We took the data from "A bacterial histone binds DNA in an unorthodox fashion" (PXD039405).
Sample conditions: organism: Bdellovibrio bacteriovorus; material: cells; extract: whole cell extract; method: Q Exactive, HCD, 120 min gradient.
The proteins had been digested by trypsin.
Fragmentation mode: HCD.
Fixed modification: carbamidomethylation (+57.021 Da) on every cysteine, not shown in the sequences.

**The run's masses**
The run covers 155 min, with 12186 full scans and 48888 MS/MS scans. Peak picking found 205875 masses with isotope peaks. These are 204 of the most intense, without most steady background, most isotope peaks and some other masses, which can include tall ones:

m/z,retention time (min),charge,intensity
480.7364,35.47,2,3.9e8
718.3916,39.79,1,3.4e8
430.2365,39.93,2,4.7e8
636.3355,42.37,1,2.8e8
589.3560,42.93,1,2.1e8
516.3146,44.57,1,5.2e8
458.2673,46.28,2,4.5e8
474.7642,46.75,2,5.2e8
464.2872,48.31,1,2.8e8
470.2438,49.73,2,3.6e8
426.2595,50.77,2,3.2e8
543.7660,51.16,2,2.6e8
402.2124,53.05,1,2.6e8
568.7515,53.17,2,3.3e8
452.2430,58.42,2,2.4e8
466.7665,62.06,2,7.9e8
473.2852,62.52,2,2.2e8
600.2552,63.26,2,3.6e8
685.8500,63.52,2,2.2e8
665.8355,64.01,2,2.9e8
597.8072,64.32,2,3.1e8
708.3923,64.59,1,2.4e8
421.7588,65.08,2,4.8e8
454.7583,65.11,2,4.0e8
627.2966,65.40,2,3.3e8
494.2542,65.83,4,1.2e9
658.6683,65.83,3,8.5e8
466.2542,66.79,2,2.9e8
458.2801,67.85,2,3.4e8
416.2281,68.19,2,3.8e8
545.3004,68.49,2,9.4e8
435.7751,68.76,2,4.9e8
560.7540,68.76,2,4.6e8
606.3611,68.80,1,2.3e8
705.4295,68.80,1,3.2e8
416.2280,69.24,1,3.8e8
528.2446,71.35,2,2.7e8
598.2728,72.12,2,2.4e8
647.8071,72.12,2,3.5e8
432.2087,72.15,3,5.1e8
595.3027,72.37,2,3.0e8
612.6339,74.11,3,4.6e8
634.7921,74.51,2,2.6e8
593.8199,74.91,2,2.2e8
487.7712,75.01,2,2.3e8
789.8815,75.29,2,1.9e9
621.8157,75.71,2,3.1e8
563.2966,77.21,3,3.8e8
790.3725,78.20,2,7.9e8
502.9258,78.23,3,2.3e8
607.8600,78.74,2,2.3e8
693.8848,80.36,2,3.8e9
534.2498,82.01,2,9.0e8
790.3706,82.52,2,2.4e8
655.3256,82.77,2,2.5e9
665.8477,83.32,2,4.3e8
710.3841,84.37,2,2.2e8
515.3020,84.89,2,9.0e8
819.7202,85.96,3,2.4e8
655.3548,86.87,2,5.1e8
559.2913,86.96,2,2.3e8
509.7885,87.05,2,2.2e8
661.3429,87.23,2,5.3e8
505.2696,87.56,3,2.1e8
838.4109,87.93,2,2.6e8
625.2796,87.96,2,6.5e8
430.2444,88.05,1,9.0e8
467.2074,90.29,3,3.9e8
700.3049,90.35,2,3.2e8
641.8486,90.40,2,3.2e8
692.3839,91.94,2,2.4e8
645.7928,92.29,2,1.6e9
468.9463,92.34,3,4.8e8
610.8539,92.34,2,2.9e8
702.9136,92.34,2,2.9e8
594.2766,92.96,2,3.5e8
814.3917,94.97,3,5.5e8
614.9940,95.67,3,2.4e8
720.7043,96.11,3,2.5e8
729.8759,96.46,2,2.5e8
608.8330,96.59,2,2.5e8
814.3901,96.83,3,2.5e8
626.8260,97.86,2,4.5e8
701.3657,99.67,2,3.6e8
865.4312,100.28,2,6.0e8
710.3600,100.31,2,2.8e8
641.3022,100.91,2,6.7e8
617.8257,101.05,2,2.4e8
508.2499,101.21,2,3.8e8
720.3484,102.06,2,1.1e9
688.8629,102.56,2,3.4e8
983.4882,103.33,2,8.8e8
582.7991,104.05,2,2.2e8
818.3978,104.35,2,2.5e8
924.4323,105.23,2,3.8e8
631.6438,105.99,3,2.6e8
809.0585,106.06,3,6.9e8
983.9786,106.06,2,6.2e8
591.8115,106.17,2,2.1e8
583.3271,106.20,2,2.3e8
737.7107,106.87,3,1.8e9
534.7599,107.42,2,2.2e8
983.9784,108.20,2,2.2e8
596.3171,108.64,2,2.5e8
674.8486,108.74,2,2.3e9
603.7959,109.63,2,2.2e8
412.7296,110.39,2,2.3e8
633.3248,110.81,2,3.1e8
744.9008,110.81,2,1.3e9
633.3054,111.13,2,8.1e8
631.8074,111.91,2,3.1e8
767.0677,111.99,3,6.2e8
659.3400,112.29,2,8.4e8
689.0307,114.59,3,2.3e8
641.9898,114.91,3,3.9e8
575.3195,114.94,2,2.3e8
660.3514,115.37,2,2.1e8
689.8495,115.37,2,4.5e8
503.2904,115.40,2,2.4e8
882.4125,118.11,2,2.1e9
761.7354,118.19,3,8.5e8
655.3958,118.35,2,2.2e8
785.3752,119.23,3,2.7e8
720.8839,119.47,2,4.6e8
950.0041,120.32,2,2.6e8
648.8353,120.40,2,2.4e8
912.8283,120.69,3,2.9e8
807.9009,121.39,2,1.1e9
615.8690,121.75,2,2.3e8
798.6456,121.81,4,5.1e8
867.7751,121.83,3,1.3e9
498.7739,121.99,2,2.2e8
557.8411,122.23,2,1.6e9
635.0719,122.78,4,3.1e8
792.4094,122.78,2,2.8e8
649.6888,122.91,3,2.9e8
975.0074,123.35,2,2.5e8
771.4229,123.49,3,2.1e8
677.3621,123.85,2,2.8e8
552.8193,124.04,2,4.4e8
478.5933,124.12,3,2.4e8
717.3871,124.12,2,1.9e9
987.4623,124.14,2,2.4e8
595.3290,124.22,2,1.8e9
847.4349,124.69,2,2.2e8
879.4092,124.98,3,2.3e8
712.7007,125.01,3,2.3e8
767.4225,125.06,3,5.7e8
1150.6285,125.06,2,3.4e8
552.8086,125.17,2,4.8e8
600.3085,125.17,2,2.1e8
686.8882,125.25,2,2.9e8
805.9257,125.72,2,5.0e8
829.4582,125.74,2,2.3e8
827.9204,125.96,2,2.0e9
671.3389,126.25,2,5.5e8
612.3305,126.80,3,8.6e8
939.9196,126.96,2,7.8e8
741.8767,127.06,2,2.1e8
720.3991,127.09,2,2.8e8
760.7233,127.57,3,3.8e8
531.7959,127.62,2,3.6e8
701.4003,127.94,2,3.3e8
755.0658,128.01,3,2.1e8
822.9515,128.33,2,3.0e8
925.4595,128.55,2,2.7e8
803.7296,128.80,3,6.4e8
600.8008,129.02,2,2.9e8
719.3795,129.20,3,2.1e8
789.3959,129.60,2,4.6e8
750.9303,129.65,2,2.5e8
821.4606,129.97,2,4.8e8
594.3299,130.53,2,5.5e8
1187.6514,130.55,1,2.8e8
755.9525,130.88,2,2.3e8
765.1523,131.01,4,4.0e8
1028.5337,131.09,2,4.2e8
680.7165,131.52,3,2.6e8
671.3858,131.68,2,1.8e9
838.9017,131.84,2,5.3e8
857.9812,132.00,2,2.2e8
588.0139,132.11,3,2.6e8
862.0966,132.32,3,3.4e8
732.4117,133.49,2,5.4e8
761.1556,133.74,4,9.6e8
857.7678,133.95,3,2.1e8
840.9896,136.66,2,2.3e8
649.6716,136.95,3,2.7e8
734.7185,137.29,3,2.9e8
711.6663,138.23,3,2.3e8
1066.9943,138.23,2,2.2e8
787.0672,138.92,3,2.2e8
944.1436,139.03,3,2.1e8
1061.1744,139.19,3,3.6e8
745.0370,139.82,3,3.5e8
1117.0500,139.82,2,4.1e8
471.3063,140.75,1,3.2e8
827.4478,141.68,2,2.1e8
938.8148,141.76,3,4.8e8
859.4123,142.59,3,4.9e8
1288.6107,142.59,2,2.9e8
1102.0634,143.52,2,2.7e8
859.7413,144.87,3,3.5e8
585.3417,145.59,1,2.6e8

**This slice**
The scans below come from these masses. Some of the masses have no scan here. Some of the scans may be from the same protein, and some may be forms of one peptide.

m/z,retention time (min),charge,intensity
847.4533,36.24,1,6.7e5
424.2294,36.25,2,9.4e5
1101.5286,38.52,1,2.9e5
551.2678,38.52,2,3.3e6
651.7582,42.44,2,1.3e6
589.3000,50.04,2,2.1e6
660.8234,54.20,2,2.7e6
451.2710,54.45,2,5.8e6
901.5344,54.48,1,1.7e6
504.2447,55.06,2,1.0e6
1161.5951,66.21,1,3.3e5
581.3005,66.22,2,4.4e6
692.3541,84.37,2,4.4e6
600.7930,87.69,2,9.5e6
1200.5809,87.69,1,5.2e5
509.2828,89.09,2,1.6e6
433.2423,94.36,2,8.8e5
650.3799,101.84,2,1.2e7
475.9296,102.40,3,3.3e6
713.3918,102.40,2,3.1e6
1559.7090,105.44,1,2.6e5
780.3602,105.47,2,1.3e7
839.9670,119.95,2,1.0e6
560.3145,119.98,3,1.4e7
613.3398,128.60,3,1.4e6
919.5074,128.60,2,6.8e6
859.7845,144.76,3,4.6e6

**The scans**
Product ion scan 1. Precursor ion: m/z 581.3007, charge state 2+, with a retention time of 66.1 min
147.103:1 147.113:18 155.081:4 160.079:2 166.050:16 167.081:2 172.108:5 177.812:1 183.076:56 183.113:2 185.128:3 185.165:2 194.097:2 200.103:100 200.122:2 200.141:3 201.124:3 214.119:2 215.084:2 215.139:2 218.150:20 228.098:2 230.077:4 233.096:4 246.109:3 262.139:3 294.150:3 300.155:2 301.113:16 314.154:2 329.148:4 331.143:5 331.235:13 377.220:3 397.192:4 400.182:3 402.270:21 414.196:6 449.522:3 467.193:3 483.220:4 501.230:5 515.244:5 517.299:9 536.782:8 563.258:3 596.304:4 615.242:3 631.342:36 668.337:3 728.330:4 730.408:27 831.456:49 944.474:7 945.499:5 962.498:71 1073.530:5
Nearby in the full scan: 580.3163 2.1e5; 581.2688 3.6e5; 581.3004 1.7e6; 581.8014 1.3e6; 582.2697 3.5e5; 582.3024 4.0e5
Annotated peaks: y1 +K 147.113, y2 +A 218.150, y3 +L 331.235, y4 +A 402.270, y5 +D 517.299, y6 +N 631.342, y7 +V 730.408, y8 +T 831.456, y9 +M 962.498, b2 +AQ 200.103, b3 +M 331.143, y2-H2O 200.141, y2-NH3 201.124, y10-NH3 1073.530, y10-H2O 2+ 536.782, b2-NH3 183.076, a2 172.108, internal AL 185.128, internal VN 214.119, internal MT-H2O 215.084, internal ND 230.077, internal MT 233.096, internal DAL 300.155, internal NDA 301.113, internal VND 329.148, internal VNDA 400.182, internal NDAL 414.196
Best match: AQMTVNDALAK
Chance of being right: 99%
Source protein: YicC family protein (Bd1567, Q6MMQ8)

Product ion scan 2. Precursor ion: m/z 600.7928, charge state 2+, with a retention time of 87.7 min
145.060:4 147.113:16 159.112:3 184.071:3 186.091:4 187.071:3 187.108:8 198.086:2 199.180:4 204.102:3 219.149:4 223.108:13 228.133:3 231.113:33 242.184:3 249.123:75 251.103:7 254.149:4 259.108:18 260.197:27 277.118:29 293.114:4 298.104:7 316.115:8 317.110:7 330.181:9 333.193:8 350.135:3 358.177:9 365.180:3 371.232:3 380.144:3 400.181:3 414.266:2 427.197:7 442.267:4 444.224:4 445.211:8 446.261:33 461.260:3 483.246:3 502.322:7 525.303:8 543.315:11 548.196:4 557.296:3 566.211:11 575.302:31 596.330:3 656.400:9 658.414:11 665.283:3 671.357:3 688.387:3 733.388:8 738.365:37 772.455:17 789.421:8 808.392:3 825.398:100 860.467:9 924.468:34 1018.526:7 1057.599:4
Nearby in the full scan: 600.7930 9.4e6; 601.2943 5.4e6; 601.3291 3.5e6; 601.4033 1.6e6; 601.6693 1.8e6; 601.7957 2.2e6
Annotated peaks: y1 +K 147.113, y2 +L 260.197, y4 +GE 446.261, y5 +E 575.302, y6 +Y 738.365, y7 +S 825.398, y8 +V 924.468, b2 +EF 277.118, y2-H2O 242.184, y3-H2O 371.232, y5-H2O 557.296, b2-H2O 259.108, b3-H2O 358.177, b4-H2O 445.211, a2 249.123, internal VS-CO 159.112, internal EG 187.071, internal VS 187.108, internal SY-CO 223.108, internal SY 251.103, internal YE 293.114, internal EGE-H2O 298.104, internal EGE 316.115, internal YEG 350.135, internal SYE 380.144
Best match: EFVSYEGELK
Chance of being right: 99%
Source protein: YicC family protein (Bd1567, Q6MMQ8)

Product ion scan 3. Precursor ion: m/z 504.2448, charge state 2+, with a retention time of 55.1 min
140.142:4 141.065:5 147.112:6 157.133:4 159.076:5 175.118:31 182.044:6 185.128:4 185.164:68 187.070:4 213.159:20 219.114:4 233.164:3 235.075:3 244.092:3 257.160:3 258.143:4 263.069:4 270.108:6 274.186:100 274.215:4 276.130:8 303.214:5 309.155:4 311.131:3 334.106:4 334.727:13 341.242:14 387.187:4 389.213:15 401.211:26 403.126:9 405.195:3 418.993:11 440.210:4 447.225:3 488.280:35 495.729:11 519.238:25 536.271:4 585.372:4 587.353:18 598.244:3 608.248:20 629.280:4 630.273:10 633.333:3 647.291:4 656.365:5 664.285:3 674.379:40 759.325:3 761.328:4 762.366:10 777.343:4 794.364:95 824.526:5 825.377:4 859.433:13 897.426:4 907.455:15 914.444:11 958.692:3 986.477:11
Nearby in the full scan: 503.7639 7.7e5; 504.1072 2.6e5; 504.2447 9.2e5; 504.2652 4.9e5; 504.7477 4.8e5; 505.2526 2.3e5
Annotated peaks: y1 +R 175.118, y2 +V 274.186, y3 +D 389.213, y4 +V 488.280, y5 +V 587.353, y6 +S 674.379, b2 +AD 187.070, b3 +M(ox) 334.106, y2-NH3 257.160, y6-H2O 656.365, b3-CH4SO 270.108, b4-H2O 403.126, a2 159.076, precursor-NH3 2+ 495.729
Best match: ADM(ox)SVVDVR
Chance of being right: 99%
Source protein: Uncharacterized protein (Bd3269, Q6MI98)

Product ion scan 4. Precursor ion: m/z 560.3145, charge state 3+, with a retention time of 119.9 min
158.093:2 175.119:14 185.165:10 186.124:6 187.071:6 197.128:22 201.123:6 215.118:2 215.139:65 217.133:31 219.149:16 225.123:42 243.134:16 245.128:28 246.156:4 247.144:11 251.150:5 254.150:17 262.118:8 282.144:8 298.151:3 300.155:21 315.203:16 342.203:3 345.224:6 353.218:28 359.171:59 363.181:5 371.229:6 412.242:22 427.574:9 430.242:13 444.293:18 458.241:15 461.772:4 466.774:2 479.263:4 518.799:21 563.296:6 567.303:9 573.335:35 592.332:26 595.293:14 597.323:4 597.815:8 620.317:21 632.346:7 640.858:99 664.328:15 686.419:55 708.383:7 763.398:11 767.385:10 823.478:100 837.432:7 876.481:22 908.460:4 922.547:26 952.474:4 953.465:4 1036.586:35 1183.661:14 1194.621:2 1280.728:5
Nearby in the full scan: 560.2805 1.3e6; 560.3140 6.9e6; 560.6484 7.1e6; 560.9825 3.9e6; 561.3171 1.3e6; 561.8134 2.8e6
Annotated peaks: y1 +R 175.119, y2 +A 246.156, y3 +V 345.224, y4 +V 444.293, y5 +E 573.335, y6 +L 686.419, y7 +H 823.478, y7 2+ 412.242, y8 +V 922.547, y8 2+ 461.772, y9 +N 1036.586, y9 2+ 518.799, y10 +F 1183.661, y10 2+ 592.332, y11 2+ +P 640.858, b2 +EL 243.134, b3 +G 300.155, y1-NH3 158.093, y11-NH3 2+ 632.346, b2-H2O 225.123, b3-H2O 282.144, b13-H2O 2+ 708.383, a2 215.139, internal VP 197.128, internal PF-CO 217.133, internal PF 245.128, internal HL 251.150, internal GVP 254.150, internal FN 262.118, internal LEV 342.203, internal PFN 359.171, internal VPFN 458.241, internal VHLE 479.263
Best match: ELGVPFNVHLEVVAR
Chance of being right: 99%
Source protein: YicC family protein (Bd1567, Q6MMQ8)
Probably mixed in: EVGELAQGGAFGSIMGR (3+), giving y3 363.181, y5 563.296, y6 620.317, y7 767.385

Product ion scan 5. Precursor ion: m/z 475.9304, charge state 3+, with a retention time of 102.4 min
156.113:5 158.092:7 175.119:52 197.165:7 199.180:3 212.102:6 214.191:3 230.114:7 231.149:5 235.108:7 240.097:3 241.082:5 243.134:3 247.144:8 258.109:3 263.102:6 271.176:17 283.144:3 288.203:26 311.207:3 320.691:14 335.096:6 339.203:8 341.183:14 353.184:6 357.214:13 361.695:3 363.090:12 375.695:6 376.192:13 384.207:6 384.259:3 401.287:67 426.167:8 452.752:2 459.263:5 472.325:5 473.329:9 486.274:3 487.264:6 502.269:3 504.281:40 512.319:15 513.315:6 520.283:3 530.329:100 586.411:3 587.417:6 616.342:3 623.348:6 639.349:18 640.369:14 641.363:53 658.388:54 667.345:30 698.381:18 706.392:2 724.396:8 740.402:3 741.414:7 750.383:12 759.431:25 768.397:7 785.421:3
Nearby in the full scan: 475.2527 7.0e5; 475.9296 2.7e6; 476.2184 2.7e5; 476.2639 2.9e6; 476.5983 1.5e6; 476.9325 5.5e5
Annotated peaks: y1 +R 175.119, y2 +L 288.203, y3 +L 401.287, y4 +E 530.329, y5 +Q 658.388, y6 +T 759.431, b3 +KLD 357.214, b4 +F 504.281, b5 +Y 667.345, b6 +T 768.397, y1-NH3 158.092, y2-NH3 271.176, y3-NH3 384.259, y4-H2O 512.319, y5-NH3 641.363, y5-H2O 2+ 320.691, y7-H2O 2+ 452.752, b3-H2O 339.203, b4-H2O 486.274, b6-H2O 750.383, b6-H2O 2+ 375.695, a2 214.191, a5 639.349, a6 740.402, internal TQ-H2O 212.102, internal TQ 230.114, internal DF-CO 235.108, internal QE-H2O 240.097, internal EL 243.134, internal QE 258.109, internal DF 263.102, internal DFY 426.167
Best match: KLDFYTQELLR
Chance of being right: 99%
Source protein: YicC family protein (Bd1567, Q6MMQ8)

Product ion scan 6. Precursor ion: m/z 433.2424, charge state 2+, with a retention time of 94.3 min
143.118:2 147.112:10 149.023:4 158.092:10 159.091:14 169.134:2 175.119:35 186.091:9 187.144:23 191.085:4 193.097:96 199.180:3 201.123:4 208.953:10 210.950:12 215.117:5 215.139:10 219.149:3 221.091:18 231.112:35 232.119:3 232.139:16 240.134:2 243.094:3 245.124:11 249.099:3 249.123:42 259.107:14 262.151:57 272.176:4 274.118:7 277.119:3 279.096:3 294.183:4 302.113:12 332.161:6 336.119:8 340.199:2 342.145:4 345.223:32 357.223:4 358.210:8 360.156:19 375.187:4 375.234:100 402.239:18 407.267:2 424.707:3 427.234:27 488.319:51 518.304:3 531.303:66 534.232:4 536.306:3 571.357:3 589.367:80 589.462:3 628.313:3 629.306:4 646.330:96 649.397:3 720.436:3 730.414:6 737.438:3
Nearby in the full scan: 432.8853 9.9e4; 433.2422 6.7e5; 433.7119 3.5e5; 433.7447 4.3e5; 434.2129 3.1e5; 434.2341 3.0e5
Annotated peaks: y1 +R 175.119, y2 +S 262.151, y3 +L 375.234, y4 +L 488.319, y5 +T 589.367, b2 +EF 277.119, y1-NH3 158.092, y2-NH3 245.124, y3-H2O 357.223, y3-NH3 358.210, y5-H2O 571.357, b2-H2O 259.107, b3-H2O 360.156, a2 249.123, internal TL-CO 187.144, internal LS 201.123, internal TL 215.139
Best match: EFTLLSR
Chance of being right: 99%
Source protein: Uncharacterized protein (Bd3269, Q6MI98)

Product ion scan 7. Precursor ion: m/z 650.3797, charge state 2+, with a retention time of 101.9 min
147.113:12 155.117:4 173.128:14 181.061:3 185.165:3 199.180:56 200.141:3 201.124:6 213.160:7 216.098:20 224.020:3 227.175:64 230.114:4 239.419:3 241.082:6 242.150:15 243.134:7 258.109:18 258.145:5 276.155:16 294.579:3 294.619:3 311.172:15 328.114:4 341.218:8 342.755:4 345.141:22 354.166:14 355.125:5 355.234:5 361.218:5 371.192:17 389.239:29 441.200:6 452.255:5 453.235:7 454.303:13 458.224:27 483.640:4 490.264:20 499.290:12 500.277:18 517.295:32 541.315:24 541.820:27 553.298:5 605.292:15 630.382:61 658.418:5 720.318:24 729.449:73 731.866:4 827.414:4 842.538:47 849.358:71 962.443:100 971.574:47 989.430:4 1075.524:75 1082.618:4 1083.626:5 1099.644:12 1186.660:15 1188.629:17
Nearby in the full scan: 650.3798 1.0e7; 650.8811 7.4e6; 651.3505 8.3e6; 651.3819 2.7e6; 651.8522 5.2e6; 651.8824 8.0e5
Annotated peaks: y1 +K 147.113, y2 +E 276.155, y3 +L 389.239, y4 +Q 517.295, y5 +I 630.382, y6 +V 729.449, y7 +I 842.538, y8 +E 971.574, y9 +Q 1099.644, y10 +S 1186.660, b2 +LS 201.124, b4 +QE 458.224, y2-H2O 258.145, y4-H2O 499.290, y4-NH3 500.277, y9-NH3 1082.618, y9-H2O 2+ 541.315, b3-H2O 311.172, b4-NH3 441.200, b5-H2O 553.298, a2 173.128, internal IV-CO 185.165, internal IV 213.160, internal SQ 216.098, internal QE-CO 230.114, internal IQ 242.150, internal EI 243.134, internal QE 258.109, internal VIQ 341.218, internal SQE 345.141, internal IQL 355.234, internal QEI 371.192, internal IVIQ 454.303, y9-H2O 2+ 13C 541.820, y9-NH3 13C 1083.626
Best match: LSQEIVIQLEK
Chance of being right: 99%
Source protein: YicC family protein (Bd1567, Q6MMQ8)

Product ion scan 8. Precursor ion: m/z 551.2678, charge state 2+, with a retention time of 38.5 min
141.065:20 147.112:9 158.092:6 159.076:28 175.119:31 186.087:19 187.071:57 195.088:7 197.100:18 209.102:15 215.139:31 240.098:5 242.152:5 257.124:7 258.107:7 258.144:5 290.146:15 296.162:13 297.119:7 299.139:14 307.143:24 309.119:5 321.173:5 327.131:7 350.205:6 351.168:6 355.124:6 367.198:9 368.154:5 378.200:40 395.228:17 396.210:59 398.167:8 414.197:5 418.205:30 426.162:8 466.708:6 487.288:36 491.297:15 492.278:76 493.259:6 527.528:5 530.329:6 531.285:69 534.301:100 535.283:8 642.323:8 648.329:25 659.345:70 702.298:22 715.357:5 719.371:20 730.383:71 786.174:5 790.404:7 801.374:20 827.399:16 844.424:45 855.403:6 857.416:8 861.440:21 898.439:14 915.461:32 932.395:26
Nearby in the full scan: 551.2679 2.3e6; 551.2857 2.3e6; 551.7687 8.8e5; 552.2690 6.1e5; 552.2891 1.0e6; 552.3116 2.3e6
Annotated peaks: y1 +R 175.119, y2 +D 290.146, y3 +Q 418.205, y4 +L 531.285, y5 +Q 659.345, y6 +A 730.383, y7 +N 844.424, y8 +A 915.461, b2 +GE 187.071, b3 +A 258.107, y1-NH3 158.092, y5-NH3 642.323, y5-H2O 2+ 321.173, y7-NH3 827.399, y8-NH3 898.439, b3-H2O 240.098, b4-NH3 355.124, b5-NH3 426.162, a2 159.076, internal AN 186.087, internal ANA 257.124
Best match: GEANAQLQDR
Chance of being right: 99%
Source protein: YicC family protein (Bd1567, Q6MMQ8)

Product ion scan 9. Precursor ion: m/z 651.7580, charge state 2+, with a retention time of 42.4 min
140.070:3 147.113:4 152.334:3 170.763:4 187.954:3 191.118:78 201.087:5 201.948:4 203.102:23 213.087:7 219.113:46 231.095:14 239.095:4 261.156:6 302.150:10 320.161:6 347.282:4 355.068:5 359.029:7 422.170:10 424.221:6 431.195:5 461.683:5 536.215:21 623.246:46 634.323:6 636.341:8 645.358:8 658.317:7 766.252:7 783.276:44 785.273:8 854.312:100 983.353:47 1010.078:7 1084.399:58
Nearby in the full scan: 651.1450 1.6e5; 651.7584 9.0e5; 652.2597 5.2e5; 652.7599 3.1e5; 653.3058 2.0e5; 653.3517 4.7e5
Annotated peaks: y1 +K 147.113, y3 +CD 422.170, y4 +N 536.215, y5 +S 623.246, y6 +C 783.276, y7 +A 854.312, y8 +E 983.353, y9 +T 1084.399, b2 +AF 219.113, b3 +T 320.161, y6-NH3 766.252, b3-H2O 302.150, b4-H2O 431.195, a2 191.118, internal EA 201.087, internal TE-CO 203.102, internal TE-H2O 213.087, internal TE 231.095
Best match: AFTEACSNCDK
Chance of being right: 99%
Source protein: YicC family protein (Bd1567, Q6MMQ8)

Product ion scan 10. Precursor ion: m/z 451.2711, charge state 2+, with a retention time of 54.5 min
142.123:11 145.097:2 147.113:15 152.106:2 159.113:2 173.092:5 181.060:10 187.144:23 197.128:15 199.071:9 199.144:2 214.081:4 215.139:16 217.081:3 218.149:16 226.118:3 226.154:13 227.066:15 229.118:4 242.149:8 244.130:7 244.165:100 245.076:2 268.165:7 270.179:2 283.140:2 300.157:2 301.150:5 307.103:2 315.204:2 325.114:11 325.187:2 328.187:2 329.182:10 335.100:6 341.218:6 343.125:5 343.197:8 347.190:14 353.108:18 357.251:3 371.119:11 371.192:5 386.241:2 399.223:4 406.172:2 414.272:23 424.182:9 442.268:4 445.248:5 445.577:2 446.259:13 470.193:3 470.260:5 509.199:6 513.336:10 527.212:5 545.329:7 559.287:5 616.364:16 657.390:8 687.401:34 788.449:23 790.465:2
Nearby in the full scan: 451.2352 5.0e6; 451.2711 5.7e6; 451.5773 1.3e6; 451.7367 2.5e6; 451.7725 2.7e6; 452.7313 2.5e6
Annotated peaks: y1 +K 147.113, y2 +A 218.149, y3 +E 347.190, y4 +V 446.259, y5 +V 545.329, y6 +A 616.364, y7 +A 687.401, y8 +T 788.449, b2 +IT 215.139, y3-H2O 329.182, b2-H2O 197.128, b3-H2O 268.165, a2 187.144, precursor-H2O 2+ 442.268, internal TAA-H2O 226.118, internal AAV 242.149, internal TAA 244.130, internal AVV 270.179, internal VEA 300.157, internal VVE 328.187, internal AAVV 341.218, internal TAAV 343.197, internal AVVE 399.223
Best match: ITAAVVEAK
Chance of being right: 99%
Source protein: YicC family protein (Bd1567, Q6MMQ8)

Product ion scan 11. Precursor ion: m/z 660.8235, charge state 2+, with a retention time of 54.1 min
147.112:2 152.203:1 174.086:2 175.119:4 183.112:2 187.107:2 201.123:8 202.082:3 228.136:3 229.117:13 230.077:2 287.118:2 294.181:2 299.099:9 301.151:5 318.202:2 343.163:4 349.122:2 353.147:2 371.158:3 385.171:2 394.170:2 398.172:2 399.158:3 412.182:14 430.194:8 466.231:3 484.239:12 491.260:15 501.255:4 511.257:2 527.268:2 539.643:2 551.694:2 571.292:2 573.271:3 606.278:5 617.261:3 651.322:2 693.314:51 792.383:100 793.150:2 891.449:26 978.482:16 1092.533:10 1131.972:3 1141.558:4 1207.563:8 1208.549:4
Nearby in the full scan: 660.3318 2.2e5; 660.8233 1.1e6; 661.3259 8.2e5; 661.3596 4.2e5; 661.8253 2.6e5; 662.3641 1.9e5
Annotated peaks: y1 +R 175.119, y4 +NTT 491.260, y5 +D 606.278, y6 +S 693.314, y7 +V 792.383, y8 +V 891.449, y9 +S 978.482, y10 +N 1092.533, y11 +D 1207.563, b2 +LD 229.117, b3 +N 343.163, b4 +S 430.194, b4-H2O 412.182, b5-H2O 511.257, a2 201.123, internal NS-CO 174.086, internal SV 187.107, internal NS 202.082, internal DN 230.077, internal NSV 301.151
Best match: LDNSVVSDNTTR
Chance of being right: 99%
Source protein: Uncharacterized protein (Bd3269, Q6MI98)

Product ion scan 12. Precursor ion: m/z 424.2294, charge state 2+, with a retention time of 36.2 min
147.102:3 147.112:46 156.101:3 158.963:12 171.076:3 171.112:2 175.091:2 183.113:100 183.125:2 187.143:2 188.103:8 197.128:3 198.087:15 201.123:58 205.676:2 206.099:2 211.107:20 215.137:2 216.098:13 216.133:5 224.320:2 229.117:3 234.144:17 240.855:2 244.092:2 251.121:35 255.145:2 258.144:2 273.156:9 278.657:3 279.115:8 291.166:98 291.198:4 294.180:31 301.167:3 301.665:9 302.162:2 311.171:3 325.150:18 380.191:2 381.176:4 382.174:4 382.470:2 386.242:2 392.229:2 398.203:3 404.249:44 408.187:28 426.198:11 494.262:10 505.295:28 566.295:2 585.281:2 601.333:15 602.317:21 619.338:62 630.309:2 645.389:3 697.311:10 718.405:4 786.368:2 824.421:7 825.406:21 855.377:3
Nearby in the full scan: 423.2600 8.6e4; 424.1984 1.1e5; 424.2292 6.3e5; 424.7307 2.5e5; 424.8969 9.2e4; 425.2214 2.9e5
Annotated peaks: y1 +K 147.112, y2 +S 234.144, y3 +G 291.166, y4 +I 404.249, y5 +T 505.295, y6 +N 619.338, y7 +V 718.405, b2 +EV 229.117, y2-H2O 216.133, y3-H2O 273.156, y4-H2O 386.242, y6-H2O 601.333, y6-NH3 602.317, y6-H2O 2+ 301.167, b2-H2O 211.107, b3-H2O 325.150, b4-H2O 426.198, a2 201.123, internal IG 171.112, internal TI-CO 187.143, internal NT-CO 188.103, internal TI-H2O 197.128, internal NT-H2O 198.087, internal TI 215.137, internal NT 216.098, internal IGS 258.144
Best match: EVNTIGSK
Chance of being right: 99%
Source protein: YicC family protein (Bd1567, Q6MMQ8)

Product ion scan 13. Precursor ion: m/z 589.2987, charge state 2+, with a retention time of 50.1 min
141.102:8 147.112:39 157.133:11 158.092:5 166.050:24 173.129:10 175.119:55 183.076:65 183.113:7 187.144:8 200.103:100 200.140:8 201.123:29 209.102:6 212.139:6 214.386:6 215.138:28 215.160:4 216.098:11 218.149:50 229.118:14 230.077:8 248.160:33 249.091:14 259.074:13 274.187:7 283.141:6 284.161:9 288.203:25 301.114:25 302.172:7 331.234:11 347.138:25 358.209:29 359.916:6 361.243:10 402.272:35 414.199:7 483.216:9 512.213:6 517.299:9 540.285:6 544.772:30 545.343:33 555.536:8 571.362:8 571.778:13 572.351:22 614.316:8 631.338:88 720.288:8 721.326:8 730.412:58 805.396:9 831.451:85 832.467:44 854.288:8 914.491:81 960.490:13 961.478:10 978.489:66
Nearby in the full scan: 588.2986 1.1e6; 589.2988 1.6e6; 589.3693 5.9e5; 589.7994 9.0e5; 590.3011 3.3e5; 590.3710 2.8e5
Against scan 1, this peptide measures about 16.00 Da heavier. Recurring here: scan 1's y1, y2, y3, y4, y5, y6, y7 and y8. Moved by the same mass: that scan's b3 to 347.138, y9 to 978.489.
Annotated peaks: y1 +K 147.112, y2 +A 218.149, y3 +L 331.234, y4 +A 402.272, y5 +D 517.299, y6 +N 631.338, y7 +V 730.412, y8 +T 831.451, y9 +M(ox) 978.489, b2 +AQ 200.103, b3 +M(ox) 347.138, y2-H2O 200.140, y2-NH3 201.123, y6-NH3 614.316, y9-CH4SO 914.491, y9-H2O 960.490, y9-NH3 961.478, y10-H2O 2+ 544.772, b2-NH3 183.076, b3-CH4SO 283.141, internal ND 230.077, internal M(ox)T 249.091, internal NDA 301.114, internal NDAL 414.199
Best match: AQM(ox)TVNDALAK
Chance of being right: 98%
Source protein: YicC family protein (Bd1567, Q6MMQ8)

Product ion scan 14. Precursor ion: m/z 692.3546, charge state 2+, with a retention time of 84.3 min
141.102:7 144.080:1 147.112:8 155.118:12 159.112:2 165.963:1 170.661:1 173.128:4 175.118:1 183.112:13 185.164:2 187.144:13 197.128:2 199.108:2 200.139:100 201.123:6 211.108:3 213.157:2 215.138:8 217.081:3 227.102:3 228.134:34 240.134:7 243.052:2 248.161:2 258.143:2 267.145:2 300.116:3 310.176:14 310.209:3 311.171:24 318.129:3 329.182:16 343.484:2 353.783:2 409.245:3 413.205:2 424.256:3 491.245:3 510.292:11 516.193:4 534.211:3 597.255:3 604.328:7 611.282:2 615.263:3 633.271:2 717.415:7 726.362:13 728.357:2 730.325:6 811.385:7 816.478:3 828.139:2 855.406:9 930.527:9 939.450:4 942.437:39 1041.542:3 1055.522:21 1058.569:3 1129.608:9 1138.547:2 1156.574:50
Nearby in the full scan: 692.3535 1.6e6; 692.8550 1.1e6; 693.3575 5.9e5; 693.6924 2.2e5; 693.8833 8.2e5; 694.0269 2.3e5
Annotated peaks: y1 +K 147.112, y2 +Y 310.176, y3 +V 409.245, y4 +T 510.292, y6 +TD 726.362, y7 +E 855.406, y8 +S 942.437, y9 +L 1055.522, y10 +T 1156.574, b2 +NI 228.134, b3 +T 329.182, y10-H2O 1138.547, b2-NH3 211.108, b3-H2O 311.171, b4-H2O 424.256, a2 200.139, internal LS-CO 173.128, internal LS-H2O 183.112, internal IT-CO 187.144, internal IT-H2O 197.128, internal LS 201.123, internal IT 215.138, internal SE 217.081, internal SET-H2O 300.116, internal SET 318.129
Best match: NITLSETDTVYK
Chance of being right: 99%
Source protein: Uncharacterized protein (Bd3269, Q6MI98)

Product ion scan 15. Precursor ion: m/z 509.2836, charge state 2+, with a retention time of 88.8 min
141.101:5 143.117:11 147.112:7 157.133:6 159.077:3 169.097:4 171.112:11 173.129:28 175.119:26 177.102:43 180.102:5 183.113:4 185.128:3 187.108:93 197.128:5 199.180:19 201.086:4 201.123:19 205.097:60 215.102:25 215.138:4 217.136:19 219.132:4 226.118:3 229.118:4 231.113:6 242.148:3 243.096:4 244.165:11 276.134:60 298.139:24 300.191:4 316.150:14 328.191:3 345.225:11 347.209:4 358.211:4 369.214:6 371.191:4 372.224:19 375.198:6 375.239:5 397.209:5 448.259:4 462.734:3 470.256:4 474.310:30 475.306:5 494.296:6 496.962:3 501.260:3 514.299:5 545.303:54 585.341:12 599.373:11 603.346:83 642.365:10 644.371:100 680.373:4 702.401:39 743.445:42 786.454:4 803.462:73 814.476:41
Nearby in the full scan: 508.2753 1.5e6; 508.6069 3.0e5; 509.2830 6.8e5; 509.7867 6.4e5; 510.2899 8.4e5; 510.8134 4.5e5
Annotated peaks: y1 +R 175.119, y3 +SI 375.239, y5 +EV 603.346, y7 +TV 803.462, b2 +DV 215.102, b3 +T 316.150, y3-NH3 358.211, y5-H2O 585.341, b3-H2O 298.139, b4-H2O 397.209, a2 187.108, internal VTV 300.191
Best match: DVTVEVSIR
Chance of being right: 99%
Source protein: YicC family protein (Bd1567, Q6MMQ8)

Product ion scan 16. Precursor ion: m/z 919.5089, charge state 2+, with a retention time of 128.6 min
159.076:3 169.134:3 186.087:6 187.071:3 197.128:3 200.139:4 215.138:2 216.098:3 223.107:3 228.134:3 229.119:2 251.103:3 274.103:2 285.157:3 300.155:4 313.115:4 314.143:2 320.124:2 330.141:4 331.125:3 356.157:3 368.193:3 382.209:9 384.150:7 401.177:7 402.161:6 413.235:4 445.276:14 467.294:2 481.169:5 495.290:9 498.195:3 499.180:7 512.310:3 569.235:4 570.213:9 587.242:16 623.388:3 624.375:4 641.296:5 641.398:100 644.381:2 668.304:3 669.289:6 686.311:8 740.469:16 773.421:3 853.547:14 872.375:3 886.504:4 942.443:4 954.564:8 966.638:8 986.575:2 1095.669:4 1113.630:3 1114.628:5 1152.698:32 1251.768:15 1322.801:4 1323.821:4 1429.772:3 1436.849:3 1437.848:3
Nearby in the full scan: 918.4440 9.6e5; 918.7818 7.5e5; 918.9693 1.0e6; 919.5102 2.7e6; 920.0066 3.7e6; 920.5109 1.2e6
Annotated peaks: y4 445.276, y6 +PV 641.398, y7 +V 740.469, y8 +L 853.547, y9 +I 966.638, y10 +E 1095.669, y11 +G 1152.698, y12 +V 1251.768, y13 +A 1322.801, y14 +N 1436.849, b2 +DA 187.071, b3 +S 274.103, b4 +G 331.125, b5 +A 402.161, b7 +NA 587.242, b8 +V 686.311, b10 +GE 872.375, y6-NH3 624.375, b4-H2O 313.115, b5-H2O 384.150, b6-H2O 498.195, b6-NH3 499.180, b7-H2O 569.235, b7-NH3 570.213, b8-H2O 668.304, b8-NH3 669.289, a2 159.076, internal VP-CO 169.134, internal AN 186.087, internal VP 197.128, internal ASG 216.098, internal AVG 228.134, internal NAV 285.157, internal GEI 300.155, internal GANA 314.143, internal SGAN 330.141, internal PVGQ 382.209, internal PVGQL 495.290, y14 13C 1437.848
Best match: DASGANAVGEILVPVGQLK
Chance of being right: 99%
Source protein: Uncharacterized protein (Bd3269, Q6MI98)

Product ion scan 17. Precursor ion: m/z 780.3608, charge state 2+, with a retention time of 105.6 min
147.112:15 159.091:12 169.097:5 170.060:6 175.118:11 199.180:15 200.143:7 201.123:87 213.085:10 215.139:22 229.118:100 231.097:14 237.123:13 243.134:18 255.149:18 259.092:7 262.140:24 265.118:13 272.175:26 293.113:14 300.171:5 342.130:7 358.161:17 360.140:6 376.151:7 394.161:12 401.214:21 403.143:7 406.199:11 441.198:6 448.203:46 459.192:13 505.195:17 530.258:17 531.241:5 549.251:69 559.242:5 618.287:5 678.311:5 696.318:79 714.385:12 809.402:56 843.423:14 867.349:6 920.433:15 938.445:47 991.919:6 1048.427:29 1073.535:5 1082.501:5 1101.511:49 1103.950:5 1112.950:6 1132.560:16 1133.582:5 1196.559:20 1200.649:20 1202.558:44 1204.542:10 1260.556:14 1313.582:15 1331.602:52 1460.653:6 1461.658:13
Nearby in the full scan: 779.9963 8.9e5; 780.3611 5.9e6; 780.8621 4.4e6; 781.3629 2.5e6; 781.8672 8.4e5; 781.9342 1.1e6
Annotated peaks: y1 +K 147.112, y2 +D 262.140, y4 +GE 448.203, y5 +T 549.251, y6 +F 696.318, y7 +L 809.402, y8 +E 938.445, y9 +Y 1101.511, y10 +T 1202.558, y11 +E 1331.602, y12 +E 1460.653, b2 +VE 229.118, b3 +E 358.161, y5-H2O 531.241, y6-H2O 678.311, y8-H2O 920.433, y11-H2O 1313.582, b4-H2O 441.198, a2 201.123, internal ET-H2O 213.085, internal EL-CO 215.139, internal ET 231.097, internal TY-CO 237.123, internal EL 243.134, internal EE 259.092, internal TY 265.118, internal YE 293.113, internal EET-H2O 342.130, internal EET 360.140, internal ETY-H2O 376.151, internal ETY 394.161, internal TGED 403.143, internal YEL 406.199
Best match: VEETYELFTGEDK
Chance of being right: 99%
Source protein: YicC family protein (Bd1567, Q6MMQ8)

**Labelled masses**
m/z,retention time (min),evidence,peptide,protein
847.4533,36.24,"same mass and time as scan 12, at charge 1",EVNTIGSK,YicC family protein (Q6MMQ8)
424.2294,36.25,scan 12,EVNTIGSK,YicC family protein (Q6MMQ8)
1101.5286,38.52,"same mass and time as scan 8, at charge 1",GEANAQLQDR,YicC family protein (Q6MMQ8)
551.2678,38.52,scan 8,GEANAQLQDR,YicC family protein (Q6MMQ8)
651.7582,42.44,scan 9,AFTEACSNCDK,YicC family protein (Q6MMQ8)
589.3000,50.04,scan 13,AQM(ox)TVNDALAK,YicC family protein (Q6MMQ8)
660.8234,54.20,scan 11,LDNSVVSDNTTR,Uncharacterized protein (Q6MI98)
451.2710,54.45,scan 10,ITAAVVEAK,YicC family protein (Q6MMQ8)
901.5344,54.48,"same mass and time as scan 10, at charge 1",ITAAVVEAK,YicC family protein (Q6MMQ8)
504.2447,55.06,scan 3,ADM(ox)SVVDVR,Uncharacterized protein (Q6MI98)
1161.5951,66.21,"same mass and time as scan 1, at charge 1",AQMTVNDALAK,YicC family protein (Q6MMQ8)
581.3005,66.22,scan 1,AQMTVNDALAK,YicC family protein (Q6MMQ8)
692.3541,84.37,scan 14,NITLSETDTVYK,Uncharacterized protein (Q6MI98)
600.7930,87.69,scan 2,EFVSYEGELK,YicC family protein (Q6MMQ8)
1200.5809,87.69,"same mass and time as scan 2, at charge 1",EFVSYEGELK,YicC family protein (Q6MMQ8)
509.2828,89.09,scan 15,DVTVEVSIR,YicC family protein (Q6MMQ8)
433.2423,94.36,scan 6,EFTLLSR,Uncharacterized protein (Q6MI98)
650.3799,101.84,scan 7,LSQEIVIQLEK,YicC family protein (Q6MMQ8)
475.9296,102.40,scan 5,KLDFYTQELLR,YicC family protein (Q6MMQ8)
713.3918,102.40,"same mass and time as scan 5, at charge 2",KLDFYTQELLR,YicC family protein (Q6MMQ8)
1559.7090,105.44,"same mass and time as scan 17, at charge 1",VEETYELFTGEDK,YicC family protein (Q6MMQ8)
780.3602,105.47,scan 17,VEETYELFTGEDK,YicC family protein (Q6MMQ8)
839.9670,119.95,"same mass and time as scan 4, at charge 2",ELGVPFNVHLEVVAR,YicC family protein (Q6MMQ8)
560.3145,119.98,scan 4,ELGVPFNVHLEVVAR,YicC family protein (Q6MMQ8)
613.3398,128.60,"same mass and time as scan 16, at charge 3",DASGANAVGEILVPVGQLK,Uncharacterized protein (Q6MI98)
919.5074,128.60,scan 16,DASGANAVGEILVPVGQLK,Uncharacterized protein (Q6MI98)
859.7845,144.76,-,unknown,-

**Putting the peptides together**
- Scans 1, 2, 4, 5, 7, 8, 9, 10, 12, 13, 15 and 17: 11 peptides of YicC family protein (Bd1567, Q6MMQ8). These scans cover residues 16-24, 40-49, 76-86, 98-112, 119-131, 136-146, 178-187, 206-216, 246-264 and 270-278 of its 292 residues.
- Scans 3, 6, 11, 14 and 16: 5 peptides of Uncharacterized protein (Bd3269, Q6MI98). These scans cover residues 18-26, 28-39, 67-85, 98-104 and 199-210 of its 212 residues.